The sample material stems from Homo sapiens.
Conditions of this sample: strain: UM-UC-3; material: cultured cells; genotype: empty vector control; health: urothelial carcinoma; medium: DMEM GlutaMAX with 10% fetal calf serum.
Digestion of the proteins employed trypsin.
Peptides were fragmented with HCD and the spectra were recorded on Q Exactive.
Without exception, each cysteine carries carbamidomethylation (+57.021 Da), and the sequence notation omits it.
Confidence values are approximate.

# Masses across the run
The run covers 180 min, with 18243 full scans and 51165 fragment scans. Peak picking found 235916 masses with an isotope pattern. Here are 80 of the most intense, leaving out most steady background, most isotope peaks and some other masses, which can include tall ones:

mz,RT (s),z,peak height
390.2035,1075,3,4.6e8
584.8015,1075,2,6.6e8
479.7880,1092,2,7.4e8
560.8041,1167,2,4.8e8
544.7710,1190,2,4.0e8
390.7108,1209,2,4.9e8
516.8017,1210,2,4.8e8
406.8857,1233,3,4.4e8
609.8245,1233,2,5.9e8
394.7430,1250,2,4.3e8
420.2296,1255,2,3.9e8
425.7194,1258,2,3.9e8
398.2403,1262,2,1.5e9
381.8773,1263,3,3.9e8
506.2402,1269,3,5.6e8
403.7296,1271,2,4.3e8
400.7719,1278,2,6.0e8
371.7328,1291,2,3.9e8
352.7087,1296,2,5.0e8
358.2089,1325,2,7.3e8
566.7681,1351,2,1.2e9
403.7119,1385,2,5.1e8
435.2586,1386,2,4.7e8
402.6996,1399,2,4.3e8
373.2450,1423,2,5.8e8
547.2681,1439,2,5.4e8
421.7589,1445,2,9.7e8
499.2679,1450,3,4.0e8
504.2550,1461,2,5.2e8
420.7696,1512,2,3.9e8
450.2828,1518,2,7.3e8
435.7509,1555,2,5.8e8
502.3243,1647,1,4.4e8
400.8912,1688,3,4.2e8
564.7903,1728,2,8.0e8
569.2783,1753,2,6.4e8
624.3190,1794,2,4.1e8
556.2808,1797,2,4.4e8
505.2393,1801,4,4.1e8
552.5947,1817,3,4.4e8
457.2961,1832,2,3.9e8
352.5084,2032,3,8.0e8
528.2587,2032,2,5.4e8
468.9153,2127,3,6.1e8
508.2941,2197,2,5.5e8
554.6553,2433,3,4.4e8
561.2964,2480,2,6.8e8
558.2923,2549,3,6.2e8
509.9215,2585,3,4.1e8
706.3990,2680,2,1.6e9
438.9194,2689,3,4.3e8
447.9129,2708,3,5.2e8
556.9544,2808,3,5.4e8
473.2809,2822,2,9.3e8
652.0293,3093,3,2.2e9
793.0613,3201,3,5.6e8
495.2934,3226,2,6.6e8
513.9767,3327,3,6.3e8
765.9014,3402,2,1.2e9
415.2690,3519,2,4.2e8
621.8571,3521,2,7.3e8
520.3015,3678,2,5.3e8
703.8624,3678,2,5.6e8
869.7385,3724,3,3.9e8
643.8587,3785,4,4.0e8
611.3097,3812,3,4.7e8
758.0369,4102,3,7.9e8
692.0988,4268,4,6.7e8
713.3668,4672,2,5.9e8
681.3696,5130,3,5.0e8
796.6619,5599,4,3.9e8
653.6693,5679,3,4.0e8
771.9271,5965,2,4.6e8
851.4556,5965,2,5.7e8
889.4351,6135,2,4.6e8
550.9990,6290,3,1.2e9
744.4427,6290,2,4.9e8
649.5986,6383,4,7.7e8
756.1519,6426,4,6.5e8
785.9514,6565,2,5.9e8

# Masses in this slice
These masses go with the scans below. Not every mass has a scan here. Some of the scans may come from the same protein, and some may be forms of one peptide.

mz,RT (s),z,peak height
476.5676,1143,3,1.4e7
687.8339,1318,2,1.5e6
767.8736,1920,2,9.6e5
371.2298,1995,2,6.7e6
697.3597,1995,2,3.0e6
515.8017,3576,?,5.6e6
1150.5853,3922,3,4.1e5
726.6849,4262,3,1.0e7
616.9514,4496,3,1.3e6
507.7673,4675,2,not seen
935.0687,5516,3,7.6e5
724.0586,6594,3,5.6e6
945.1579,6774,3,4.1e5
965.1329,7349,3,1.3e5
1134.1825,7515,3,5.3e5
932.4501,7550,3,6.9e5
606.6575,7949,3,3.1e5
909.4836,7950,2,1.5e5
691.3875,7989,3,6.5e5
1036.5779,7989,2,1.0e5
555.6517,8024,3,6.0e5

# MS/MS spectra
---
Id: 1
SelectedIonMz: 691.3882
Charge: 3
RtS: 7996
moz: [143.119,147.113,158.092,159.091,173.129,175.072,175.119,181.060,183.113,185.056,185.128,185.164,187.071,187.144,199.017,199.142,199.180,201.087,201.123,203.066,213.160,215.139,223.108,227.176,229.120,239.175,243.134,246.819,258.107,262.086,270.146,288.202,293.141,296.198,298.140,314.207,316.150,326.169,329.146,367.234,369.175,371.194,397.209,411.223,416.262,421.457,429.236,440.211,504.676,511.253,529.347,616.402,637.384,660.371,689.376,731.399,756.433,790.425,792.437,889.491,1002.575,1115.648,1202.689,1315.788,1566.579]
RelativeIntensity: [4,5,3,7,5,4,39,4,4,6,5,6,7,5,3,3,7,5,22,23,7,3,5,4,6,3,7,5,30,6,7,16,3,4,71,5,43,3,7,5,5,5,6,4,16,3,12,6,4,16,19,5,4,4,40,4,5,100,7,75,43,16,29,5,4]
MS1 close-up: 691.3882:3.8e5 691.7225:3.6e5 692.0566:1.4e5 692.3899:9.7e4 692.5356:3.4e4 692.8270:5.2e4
Proposed sequence: DSLIAGEALSLLVTCLQLR
ID confidence: 99%
Interpreted peaks: 790.425 y6 | 889.491 y7 | 298.140 b3-H2O | 316.150 b3 | 1002.575 y8 | 689.376 y5 | 175.119 y1 | 258.107 int. AGE | 1202.689 y10 | 203.066 b2 | 201.123 int. SL | 529.347 y4 | 288.202 y2 | 1115.648 y9 | 416.262 y3 | 429.236 b4 | 213.160 int. LV | 329.146 int. AGEA | 199.180 int. LI-CO | 187.071 int. GE | 185.056 b2-H2O | 185.164 int. LV-CO | 262.086 int. TC | 185.128 int. IA | 173.129 int. SL-CO | 314.207 int. SLI | 201.087 int. EA | 371.194 int. IAGE | 1315.788 y11 | 227.176 int. LI | 183.113 int. SL-H2O | 296.198 int. SLI-H2O | 411.223 b4-H2O | 175.072 a2 | 158.092 y1-NH3

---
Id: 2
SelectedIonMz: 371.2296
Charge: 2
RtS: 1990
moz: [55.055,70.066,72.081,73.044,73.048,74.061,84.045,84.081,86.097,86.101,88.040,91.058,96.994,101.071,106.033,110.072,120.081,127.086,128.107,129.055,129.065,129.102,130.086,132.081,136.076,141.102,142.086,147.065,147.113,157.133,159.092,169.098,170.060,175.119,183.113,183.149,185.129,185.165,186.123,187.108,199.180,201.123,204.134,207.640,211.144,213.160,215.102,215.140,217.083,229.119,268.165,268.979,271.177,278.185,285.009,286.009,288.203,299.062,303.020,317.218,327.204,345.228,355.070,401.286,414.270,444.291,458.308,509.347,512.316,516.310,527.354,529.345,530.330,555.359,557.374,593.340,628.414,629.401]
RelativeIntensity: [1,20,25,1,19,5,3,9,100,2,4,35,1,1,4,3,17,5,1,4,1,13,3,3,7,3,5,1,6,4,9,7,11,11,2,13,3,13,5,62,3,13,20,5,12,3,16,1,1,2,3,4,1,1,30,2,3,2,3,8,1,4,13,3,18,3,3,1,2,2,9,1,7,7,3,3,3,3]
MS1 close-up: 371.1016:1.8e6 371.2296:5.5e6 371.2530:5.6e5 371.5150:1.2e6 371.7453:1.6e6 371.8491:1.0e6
Proposed sequence: DVLPLGK
ID confidence: 95%
Interpreted peaks: 86.097 immonium L/I | 187.108 a2 | 72.081 immonium V | 70.066 immonium P | 204.134 y2 | 414.270 y4 | 215.102 b2 | 183.149 int. LP-CO | 185.165 int. VL-CO | 129.102 y1-H2O | 211.144 int. LP | 84.081 immonium K-NH3 | 527.354 y5 | 317.218 y3 | 147.113 y1 | 207.640 y4++ | 186.123 y2-H2O | 88.040 a1 | 268.165 int. PLG | 130.086 y1-NH3 | 213.160 int. VL

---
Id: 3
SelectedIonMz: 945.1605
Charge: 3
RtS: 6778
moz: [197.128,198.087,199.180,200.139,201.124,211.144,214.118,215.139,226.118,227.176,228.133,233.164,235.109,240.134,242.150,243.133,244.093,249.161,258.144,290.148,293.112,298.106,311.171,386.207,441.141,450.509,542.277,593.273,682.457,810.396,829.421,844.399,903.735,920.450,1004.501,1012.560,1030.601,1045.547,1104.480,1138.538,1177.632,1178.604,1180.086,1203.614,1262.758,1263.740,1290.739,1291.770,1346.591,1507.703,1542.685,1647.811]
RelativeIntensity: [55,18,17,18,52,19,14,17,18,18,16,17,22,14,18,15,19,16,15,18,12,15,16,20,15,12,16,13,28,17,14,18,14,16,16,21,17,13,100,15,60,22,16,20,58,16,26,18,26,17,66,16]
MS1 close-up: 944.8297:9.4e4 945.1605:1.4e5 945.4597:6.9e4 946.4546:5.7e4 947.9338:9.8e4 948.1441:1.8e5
Proposed sequence: RLVSLIFNSFLPVNQPEEVWCER selected as M+1
ID confidence: 60%
Other possibilities: GSLLGDFLTAYHGLEKPRVTTMVDGR 10%
More than one peptide fits the precursor and some of the fragments.
Interpreted peaks for the leading candidate: 1104.480 y8 | 1542.685 y12 | 1262.758 a11 | 682.457 b6 | 1290.739 b11 | 1346.591 y10 | 1030.601 b9 | 1180.086 y19-H2O++ | 311.171 int. PVN

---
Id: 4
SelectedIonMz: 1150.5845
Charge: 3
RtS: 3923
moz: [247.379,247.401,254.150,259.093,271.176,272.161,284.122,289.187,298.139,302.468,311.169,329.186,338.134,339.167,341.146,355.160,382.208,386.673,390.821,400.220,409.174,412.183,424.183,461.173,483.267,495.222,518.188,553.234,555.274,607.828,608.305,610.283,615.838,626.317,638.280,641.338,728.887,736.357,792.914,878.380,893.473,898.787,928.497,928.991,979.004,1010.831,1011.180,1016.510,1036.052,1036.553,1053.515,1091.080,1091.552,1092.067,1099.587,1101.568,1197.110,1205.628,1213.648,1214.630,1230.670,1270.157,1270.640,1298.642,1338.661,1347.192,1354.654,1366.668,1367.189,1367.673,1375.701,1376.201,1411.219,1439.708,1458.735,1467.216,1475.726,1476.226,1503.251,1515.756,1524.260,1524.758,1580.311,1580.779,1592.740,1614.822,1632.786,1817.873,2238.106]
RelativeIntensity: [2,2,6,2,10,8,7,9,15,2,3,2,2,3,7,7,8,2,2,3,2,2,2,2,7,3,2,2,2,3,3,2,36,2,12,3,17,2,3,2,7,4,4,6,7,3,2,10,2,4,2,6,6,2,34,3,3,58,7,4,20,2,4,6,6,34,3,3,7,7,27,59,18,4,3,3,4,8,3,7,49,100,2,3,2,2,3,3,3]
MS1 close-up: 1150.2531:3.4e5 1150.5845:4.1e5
Proposed sequence: not identified

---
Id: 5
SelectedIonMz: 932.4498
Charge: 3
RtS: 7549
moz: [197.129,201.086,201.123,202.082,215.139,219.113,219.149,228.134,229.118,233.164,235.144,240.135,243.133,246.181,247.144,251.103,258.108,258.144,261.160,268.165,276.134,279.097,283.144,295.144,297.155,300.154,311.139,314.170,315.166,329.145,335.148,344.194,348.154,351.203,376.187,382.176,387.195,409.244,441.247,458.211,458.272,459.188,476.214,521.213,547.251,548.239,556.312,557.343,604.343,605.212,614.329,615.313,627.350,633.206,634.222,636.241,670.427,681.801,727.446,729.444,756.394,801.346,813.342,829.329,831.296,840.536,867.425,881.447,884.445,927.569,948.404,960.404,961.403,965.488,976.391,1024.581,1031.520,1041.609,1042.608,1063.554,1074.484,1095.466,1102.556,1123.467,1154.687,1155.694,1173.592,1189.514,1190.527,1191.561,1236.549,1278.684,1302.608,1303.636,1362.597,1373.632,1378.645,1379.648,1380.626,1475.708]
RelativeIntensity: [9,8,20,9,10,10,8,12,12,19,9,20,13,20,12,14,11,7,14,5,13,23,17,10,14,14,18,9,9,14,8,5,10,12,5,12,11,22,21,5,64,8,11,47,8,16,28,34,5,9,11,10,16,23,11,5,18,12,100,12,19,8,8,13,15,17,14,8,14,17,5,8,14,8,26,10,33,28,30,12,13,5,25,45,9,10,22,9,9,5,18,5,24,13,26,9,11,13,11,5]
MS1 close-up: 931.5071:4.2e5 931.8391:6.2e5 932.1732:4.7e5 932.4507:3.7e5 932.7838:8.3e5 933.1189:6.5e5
Proposed sequence: YGDCHPVFFIGSLEAAFQEAFYVK
ID confidence: 99%
Interpreted peaks: 1123.467 b9 | 1031.520 y8 | 556.312 y4 | 1362.597 b12-H2O | 976.391 b8 | 1102.556 y9 | 633.206 b5 | 409.244 y3 | 1173.592 y10 | 240.135 int. IGS-H2O | 246.181 y2 | 756.394 y6 | 1236.549 b10 | 627.350 y5 | 884.445 y7 | 329.145 int. QEA | 867.425 y7-NH3 | 829.329 b7 | 382.176 int. AFY | 681.801 b12-H2O++ | 476.214 int. AFQE | 348.154 int. EAF | 605.212 a5 | 314.170 int. LEA | 258.144 int. IGS | 948.404 a8 | 1095.466 a9 | 344.194 int. PVF

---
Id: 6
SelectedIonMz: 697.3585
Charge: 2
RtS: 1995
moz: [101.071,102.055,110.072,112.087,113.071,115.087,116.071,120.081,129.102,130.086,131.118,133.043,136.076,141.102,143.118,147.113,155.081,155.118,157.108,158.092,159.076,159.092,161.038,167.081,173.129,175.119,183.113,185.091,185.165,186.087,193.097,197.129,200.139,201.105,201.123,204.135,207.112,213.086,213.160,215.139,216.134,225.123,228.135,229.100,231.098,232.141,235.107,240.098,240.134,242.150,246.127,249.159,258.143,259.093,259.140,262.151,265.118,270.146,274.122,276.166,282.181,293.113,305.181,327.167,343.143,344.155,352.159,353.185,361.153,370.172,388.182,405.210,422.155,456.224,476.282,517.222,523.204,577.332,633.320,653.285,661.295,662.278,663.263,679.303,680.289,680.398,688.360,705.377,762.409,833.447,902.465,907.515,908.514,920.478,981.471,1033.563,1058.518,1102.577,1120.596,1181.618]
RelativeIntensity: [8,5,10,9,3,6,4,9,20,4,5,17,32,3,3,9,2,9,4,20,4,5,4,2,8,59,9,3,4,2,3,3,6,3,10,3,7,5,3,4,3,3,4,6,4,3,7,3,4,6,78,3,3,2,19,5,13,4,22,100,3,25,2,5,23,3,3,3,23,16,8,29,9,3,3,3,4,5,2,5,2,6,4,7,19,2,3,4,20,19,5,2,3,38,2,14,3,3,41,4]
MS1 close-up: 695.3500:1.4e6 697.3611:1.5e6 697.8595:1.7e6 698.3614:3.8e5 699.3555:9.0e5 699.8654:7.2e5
Proposed sequence: CLSLSAGQTTLSR
ID confidence: 99%
Interpreted peaks: 246.127 a2 | 175.119 y1 | 1120.596 y11 | 920.478 y9 | 343.143 b3-H2O | 361.153 b3 | 274.122 b2 | 158.092 y1-NH3 | 762.409 y7 | 833.447 y8 | 133.043 a1 | 1033.563 y10 | 201.123 int. LS | 183.113 int. LS-H2O | 112.087 immonium R-NH3 | 101.071 immonium Q | 173.129 int. LS-CO | 388.182 int. GQTT | 902.465 y9-H2O | 577.332 y5 | 262.151 y2 | 159.076 int. SA | 157.108 y1-H2O | 215.139 int. TL | 344.155 int. SAGQ | 1102.577 y11-H2O | 197.129 int. TL-H2O | 476.282 y4 | 456.224 b4-H2O | 186.087 int. GQ

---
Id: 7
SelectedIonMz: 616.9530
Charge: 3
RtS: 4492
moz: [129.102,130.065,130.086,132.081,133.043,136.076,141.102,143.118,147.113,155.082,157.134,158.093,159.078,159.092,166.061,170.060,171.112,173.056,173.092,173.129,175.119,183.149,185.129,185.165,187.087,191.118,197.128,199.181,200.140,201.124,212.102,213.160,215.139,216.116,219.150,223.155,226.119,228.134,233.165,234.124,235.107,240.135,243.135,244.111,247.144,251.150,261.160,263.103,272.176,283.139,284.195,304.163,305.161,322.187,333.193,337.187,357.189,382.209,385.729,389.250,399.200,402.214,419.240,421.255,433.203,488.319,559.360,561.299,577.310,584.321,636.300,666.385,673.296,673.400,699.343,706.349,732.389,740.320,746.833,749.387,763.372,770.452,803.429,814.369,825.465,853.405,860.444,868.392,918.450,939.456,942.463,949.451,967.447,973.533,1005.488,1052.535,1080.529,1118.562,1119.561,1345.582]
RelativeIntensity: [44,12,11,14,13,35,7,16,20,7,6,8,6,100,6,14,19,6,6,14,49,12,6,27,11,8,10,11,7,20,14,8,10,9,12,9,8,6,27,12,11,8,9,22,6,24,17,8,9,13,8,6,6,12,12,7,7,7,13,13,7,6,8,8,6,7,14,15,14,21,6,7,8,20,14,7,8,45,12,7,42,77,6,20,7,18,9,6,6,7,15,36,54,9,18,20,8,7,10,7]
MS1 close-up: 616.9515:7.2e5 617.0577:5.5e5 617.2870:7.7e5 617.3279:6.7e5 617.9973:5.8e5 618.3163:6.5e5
Proposed sequence: LGWFDCQKDDYVFR
ID confidence: 99%
Interpreted peaks: 159.092 immonium W | 175.119 y1 | 136.076 immonium Y | 584.321 y4 | 814.369 y6 | 171.112 b2 | 143.118 a2 | 942.463 y7 | 699.343 y5 | 133.043 immonium C(cam) | 746.833 y11++ | 322.187 y2 | 673.296 y10++ | 421.255 y3 | 158.093 y1-NH3 | 357.189 b3 | 1345.582 y10 | 868.392 y13++ | 305.161 y2-NH3

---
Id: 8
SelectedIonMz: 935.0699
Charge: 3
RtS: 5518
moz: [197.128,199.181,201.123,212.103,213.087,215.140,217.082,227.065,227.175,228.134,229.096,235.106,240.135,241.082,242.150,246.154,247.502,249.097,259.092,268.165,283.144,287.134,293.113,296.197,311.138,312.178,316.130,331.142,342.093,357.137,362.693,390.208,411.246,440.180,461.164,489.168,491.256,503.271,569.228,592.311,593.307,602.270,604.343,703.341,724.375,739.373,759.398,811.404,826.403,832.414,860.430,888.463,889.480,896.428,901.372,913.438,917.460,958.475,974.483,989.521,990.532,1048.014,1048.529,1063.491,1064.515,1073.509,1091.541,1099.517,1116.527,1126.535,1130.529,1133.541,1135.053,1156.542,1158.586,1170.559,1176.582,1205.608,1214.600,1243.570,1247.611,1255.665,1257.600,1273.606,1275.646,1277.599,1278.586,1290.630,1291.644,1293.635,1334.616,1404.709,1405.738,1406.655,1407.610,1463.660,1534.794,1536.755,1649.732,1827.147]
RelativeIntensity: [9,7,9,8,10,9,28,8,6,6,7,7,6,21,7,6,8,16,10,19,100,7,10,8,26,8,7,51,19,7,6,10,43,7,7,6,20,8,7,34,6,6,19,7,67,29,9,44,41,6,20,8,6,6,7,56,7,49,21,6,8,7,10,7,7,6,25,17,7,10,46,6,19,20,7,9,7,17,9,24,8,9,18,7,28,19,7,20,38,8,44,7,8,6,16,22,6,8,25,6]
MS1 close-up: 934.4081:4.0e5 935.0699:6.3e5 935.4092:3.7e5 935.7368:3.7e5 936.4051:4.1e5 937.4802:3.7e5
Proposed sequence: FYEEEENGGVWEGFGDFSPTDVHR
ID confidence: 99%
Interpreted peaks: 283.144 a2 | 724.375 y6 | 958.475 y8 | 1130.529 y10 | 811.404 y7 | 1334.616 y12 | 411.246 y3 | 311.138 b2 | 1649.732 y14 | 1463.660 y13 | 1277.599 y11 | 312.178 y2 | 569.228 b4 | 440.180 b3 | 1073.509 y9 | 362.693 y6++

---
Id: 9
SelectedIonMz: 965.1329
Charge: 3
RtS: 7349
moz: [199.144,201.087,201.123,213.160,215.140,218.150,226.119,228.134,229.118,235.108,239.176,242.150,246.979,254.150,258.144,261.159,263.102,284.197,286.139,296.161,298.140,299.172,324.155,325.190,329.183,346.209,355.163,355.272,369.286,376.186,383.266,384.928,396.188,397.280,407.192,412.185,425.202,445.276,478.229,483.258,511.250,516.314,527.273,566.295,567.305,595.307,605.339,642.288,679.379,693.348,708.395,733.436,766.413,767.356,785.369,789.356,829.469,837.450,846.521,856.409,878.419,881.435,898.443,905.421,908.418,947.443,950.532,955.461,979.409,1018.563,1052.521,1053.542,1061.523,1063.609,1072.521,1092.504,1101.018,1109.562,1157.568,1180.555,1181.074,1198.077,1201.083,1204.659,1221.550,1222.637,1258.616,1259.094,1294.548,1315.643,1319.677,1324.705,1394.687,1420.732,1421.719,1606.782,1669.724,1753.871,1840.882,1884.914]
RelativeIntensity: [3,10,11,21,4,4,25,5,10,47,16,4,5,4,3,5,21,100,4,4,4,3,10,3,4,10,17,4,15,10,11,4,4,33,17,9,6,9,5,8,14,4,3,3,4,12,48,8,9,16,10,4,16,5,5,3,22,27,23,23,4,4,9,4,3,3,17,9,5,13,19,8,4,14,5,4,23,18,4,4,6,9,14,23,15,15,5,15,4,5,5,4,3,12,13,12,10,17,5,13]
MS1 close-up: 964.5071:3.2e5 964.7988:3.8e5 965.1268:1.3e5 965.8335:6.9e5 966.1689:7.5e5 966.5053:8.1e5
Proposed sequence: DFLDSLGFSTREEGDLGPVYGFQWR selected as M+2
ID confidence: 99%
Interpreted peaks: 235.108 a2 | 856.409 y6 | 1101.018 y19++ | 263.102 b2 | 1052.521 y8 | 1109.562 y9 | 693.348 y5 | 1222.637 y10 | 1201.083 y21++ | 376.186 b3 | 1669.724 b15 | 1072.521 y18++ | 286.139 int. GDL | 1092.504 y19-NH3++ | 254.150 int. GPV | 1157.568 y20++ | 1394.687 y12 | 258.144 int. SLG

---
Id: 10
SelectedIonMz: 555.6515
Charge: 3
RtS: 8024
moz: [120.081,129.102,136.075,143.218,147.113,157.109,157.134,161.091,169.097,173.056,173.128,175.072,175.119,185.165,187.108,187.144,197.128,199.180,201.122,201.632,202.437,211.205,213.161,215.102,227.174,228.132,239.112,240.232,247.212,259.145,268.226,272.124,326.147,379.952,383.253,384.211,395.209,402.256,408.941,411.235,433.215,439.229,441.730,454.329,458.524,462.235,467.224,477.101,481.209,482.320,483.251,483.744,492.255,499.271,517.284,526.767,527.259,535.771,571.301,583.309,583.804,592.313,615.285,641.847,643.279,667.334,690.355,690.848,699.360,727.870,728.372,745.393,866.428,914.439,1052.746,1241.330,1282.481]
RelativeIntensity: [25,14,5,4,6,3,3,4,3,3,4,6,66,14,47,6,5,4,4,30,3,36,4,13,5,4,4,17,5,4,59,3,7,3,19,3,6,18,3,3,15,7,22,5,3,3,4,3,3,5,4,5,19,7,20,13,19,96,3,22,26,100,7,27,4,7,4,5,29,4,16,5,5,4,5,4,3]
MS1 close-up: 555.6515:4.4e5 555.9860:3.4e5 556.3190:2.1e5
Proposed sequence: [Myristoyl]-GDVLSTHLDDARR
ID confidence: 90%
Interpreted peaks: 592.313 y10++ | 535.771 y9++ | 175.119 y1 | 268.226 b1 | 187.108 int. DV-CO | 201.632 y3++ | 699.360 y12++ | 641.847 y11++ | 583.804 y10-NH3++ | 441.730 y7++ | 583.309 y10-H2O++ | 517.284 y4 | 383.253 b2 | 492.255 y8++ | 527.259 y9-NH3++ | 402.256 y3 | 240.232 a1 | 728.372 y6-NH3 | 433.215 y7-NH3++ | 185.165 int. VL-CO | 526.767 y9-H2O++ | 215.102 int. DV | 615.285 y5-NH3 | 499.271 y4-H2O | 439.229 int. LSTH | 326.147 int. STH | 395.209 y10+++ | 454.329 a3 | 745.393 y6 | 483.744 y8-NH3++ | 690.848 y12-NH3++ | 482.320 b3 | 213.161 int. VL | 483.251 y8-H2O++ | 259.145 y4++ | 201.122 int. LS | 239.112 int. TH | 467.224 int. THLD | 173.128 int. LS-CO | 690.355 y12-H2O++ | 157.109 y1-H2O

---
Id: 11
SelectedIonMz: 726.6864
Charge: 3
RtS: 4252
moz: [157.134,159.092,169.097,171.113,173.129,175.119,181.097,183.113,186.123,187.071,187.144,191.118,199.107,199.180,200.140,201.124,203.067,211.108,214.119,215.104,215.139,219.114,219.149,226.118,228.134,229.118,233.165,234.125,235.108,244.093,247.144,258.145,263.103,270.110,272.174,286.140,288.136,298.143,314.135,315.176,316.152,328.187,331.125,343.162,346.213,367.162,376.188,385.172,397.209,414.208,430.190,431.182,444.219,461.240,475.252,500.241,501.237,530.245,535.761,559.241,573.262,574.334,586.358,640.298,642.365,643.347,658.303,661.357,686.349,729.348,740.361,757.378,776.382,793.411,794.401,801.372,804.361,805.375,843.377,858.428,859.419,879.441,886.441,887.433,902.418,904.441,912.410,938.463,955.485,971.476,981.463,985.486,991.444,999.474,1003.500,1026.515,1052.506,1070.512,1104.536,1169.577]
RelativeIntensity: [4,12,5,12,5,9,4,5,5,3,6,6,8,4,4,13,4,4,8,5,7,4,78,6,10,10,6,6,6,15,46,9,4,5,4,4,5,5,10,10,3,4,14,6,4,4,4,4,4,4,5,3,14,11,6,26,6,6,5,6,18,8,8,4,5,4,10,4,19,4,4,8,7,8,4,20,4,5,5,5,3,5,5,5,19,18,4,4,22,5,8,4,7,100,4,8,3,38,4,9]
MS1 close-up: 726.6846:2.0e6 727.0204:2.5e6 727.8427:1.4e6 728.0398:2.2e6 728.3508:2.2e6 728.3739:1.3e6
Proposed sequence: no reliable match

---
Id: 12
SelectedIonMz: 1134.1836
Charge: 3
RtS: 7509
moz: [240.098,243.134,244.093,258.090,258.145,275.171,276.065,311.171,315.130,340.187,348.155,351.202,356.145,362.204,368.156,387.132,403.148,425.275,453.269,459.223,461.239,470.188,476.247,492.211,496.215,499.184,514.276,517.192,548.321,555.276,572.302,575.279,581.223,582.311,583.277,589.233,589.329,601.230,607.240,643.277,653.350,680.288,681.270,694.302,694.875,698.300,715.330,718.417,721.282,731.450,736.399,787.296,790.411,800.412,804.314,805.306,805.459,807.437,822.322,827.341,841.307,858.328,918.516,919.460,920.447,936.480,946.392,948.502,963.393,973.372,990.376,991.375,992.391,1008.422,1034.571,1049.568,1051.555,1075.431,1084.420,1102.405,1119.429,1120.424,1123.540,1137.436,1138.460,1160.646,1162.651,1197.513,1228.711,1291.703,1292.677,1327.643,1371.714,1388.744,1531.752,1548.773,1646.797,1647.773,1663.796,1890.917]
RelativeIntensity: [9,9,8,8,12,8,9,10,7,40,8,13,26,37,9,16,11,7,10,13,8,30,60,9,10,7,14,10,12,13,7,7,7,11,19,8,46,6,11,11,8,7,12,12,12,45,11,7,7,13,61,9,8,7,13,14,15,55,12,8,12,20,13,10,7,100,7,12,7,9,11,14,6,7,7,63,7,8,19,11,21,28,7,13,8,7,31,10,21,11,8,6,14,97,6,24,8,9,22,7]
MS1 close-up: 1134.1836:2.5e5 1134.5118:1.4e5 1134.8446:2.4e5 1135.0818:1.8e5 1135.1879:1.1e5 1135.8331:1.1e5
Proposed sequence: no confident match

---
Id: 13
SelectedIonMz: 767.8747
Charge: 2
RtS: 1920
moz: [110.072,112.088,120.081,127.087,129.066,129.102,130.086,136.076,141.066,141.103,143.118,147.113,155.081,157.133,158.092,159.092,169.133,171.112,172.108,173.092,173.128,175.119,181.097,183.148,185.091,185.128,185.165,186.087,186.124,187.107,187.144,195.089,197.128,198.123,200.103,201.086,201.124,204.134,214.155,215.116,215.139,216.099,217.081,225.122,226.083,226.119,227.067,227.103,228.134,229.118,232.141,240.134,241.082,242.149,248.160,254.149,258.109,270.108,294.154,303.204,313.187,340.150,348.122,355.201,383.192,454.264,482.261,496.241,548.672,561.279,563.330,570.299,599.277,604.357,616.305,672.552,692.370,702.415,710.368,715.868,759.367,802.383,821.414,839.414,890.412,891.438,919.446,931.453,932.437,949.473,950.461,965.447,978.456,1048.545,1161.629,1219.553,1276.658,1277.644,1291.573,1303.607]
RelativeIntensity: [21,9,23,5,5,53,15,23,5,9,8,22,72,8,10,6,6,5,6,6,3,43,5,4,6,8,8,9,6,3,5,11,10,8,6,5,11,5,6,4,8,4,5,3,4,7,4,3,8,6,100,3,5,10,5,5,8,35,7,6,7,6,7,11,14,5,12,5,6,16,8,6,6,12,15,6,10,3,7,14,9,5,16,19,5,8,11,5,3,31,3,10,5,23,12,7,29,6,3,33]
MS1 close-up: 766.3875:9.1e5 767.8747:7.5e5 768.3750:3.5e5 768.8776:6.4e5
Proposed sequence: GGAIDRYWPTADGR
ID confidence: 99%
Interpreted peaks: 232.141 y2 | 175.119 y1 | 1303.607 b12 | 136.076 immonium Y | 561.279 y9++ | 616.305 y6 | 919.446 b8 | 242.149 int. GAI | 965.447 y8 | 158.092 a3 | 112.088 immonium R-NH3 | 759.367 precursor-NH3++ | 186.087 b3 | 1219.553 y10-NH3 | 599.277 y6-NH3 | 159.092 immonium W | 570.299 b6 | 802.383 y7 | 215.116 y2-NH3

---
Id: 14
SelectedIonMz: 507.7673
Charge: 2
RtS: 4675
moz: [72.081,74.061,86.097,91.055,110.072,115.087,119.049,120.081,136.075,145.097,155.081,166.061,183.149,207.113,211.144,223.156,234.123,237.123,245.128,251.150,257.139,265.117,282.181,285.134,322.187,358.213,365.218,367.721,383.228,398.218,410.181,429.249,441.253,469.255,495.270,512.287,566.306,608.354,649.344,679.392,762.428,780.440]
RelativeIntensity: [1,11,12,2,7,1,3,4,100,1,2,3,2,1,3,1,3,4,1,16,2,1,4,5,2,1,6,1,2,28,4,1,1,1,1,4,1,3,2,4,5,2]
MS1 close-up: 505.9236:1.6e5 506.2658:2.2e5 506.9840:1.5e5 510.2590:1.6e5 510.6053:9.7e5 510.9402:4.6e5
Proposed sequence: not identified

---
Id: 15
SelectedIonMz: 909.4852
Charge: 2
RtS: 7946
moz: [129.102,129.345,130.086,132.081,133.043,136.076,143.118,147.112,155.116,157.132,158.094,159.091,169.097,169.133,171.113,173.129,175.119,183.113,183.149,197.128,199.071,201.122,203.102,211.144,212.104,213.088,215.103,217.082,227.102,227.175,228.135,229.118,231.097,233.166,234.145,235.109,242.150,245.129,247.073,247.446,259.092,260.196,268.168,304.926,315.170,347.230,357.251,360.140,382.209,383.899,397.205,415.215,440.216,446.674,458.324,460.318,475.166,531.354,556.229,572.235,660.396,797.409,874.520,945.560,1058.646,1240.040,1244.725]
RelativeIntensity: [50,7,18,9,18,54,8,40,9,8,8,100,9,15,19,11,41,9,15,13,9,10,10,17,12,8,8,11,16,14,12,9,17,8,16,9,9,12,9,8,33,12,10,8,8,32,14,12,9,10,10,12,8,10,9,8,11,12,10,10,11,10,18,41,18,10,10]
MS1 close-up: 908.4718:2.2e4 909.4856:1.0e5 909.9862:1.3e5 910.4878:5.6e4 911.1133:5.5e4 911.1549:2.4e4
Proposed sequence: VDTEEWIATIEALLSK
ID confidence: 99%
Interpreted peaks: 159.091 immonium W | 129.102 y1-H2O | 945.560 y9 | 147.112 y1 | 347.230 y3 | 874.520 y8 | 1058.646 y10 | 130.086 y1-NH3 | 234.145 y2 | 360.140 int. TEE | 531.354 y5 | 475.166 int. DTEE | 660.396 y6 | 1244.725 y11 | 556.229 b5-H2O | 215.103 b2 | 460.318 y4

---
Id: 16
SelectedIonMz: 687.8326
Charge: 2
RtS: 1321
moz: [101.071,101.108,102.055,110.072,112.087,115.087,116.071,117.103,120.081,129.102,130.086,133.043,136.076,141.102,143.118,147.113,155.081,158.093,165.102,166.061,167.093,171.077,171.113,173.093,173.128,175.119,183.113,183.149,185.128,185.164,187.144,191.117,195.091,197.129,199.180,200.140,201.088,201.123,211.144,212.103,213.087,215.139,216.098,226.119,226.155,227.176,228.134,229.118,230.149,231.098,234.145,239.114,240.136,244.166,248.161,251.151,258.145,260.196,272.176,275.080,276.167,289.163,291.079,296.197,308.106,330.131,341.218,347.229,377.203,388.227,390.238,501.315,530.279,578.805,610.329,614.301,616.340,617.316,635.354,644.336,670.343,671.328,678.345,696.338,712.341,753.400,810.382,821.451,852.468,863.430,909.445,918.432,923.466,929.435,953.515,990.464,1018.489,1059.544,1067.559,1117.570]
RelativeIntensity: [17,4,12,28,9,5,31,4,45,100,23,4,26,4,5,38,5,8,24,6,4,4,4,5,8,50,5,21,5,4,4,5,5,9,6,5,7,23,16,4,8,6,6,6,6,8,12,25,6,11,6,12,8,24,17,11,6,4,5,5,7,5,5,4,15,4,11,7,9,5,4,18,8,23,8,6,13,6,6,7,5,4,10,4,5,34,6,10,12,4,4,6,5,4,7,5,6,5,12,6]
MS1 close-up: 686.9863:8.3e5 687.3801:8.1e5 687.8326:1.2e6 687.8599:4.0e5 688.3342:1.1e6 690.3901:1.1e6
Proposed sequence: FCNTVHDIVNR
ID confidence: 99%
Interpreted peaks: 175.119 y1 | 120.081 immonium F | 753.400 y6 | 110.072 immonium H | 501.315 y4 | 308.106 b2 | 616.340 y5 | 1067.559 y9 | 852.468 y7 | 112.087 immonium R-NH3 | 377.203 y6++ | 158.093 y1-NH3 | 953.515 y8 | 614.301 y10++ | 388.227 y3 | 289.163 y2 | 133.043 immonium C(cam)

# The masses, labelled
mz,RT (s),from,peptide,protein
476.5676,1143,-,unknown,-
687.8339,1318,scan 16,FCNTVHDIVNR,CPSF3
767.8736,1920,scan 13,GGAIDRYWPTADGR,SMS
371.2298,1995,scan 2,DVLPLGK,MCMBP
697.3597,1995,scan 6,CLSLSAGQTTLSR,MCMBP
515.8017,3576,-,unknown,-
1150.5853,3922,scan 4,unknown,-
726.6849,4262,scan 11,unknown,-
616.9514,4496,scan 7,LGWFDCQKDDYVFR,XPO7
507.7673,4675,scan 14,unknown,-
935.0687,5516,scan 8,FYEEEENGGVWEGFGDFSPTDVHR,NFKB1
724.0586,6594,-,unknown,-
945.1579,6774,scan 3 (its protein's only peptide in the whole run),RLVSLIFNSFLPVNQPEEVWCER selected as M+1 (uncertain),"NCAPG2, if the peptide is right (rests on one peptide)"
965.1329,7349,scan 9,DFLDSLGFSTREEGDLGPVYGFQWR selected as M+2,TYMS
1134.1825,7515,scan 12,unknown,-
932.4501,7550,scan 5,YGDCHPVFFIGSLEAAFQEAFYVK,FAF1
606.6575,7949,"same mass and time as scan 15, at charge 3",VDTEEWIATIEALLSK,USP24
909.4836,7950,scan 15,VDTEEWIATIEALLSK,USP24
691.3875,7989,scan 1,DSLIAGEALSLLVTCLQLR,USP24
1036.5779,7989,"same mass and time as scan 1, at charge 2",DSLIAGEALSLLVTCLQLR,USP24
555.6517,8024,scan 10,[Myristoyl]-GDVLSTHLDDARR,NIBAN2

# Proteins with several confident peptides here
- Scans 1 and 15: 2 peptides of Ubiquitin carboxyl-terminal hydrolase 24 (USP24, Q9UPU5). These scans cover residues 1403-1421 and 2186-2201 of its 2620 residues.
- Scans 2 and 6: 2 peptides of Mini-chromosome maintenance complex-binding protein (MCMBP, Q9BTE3). These scans cover residues 382-388 and 602-614 of its 642 residues.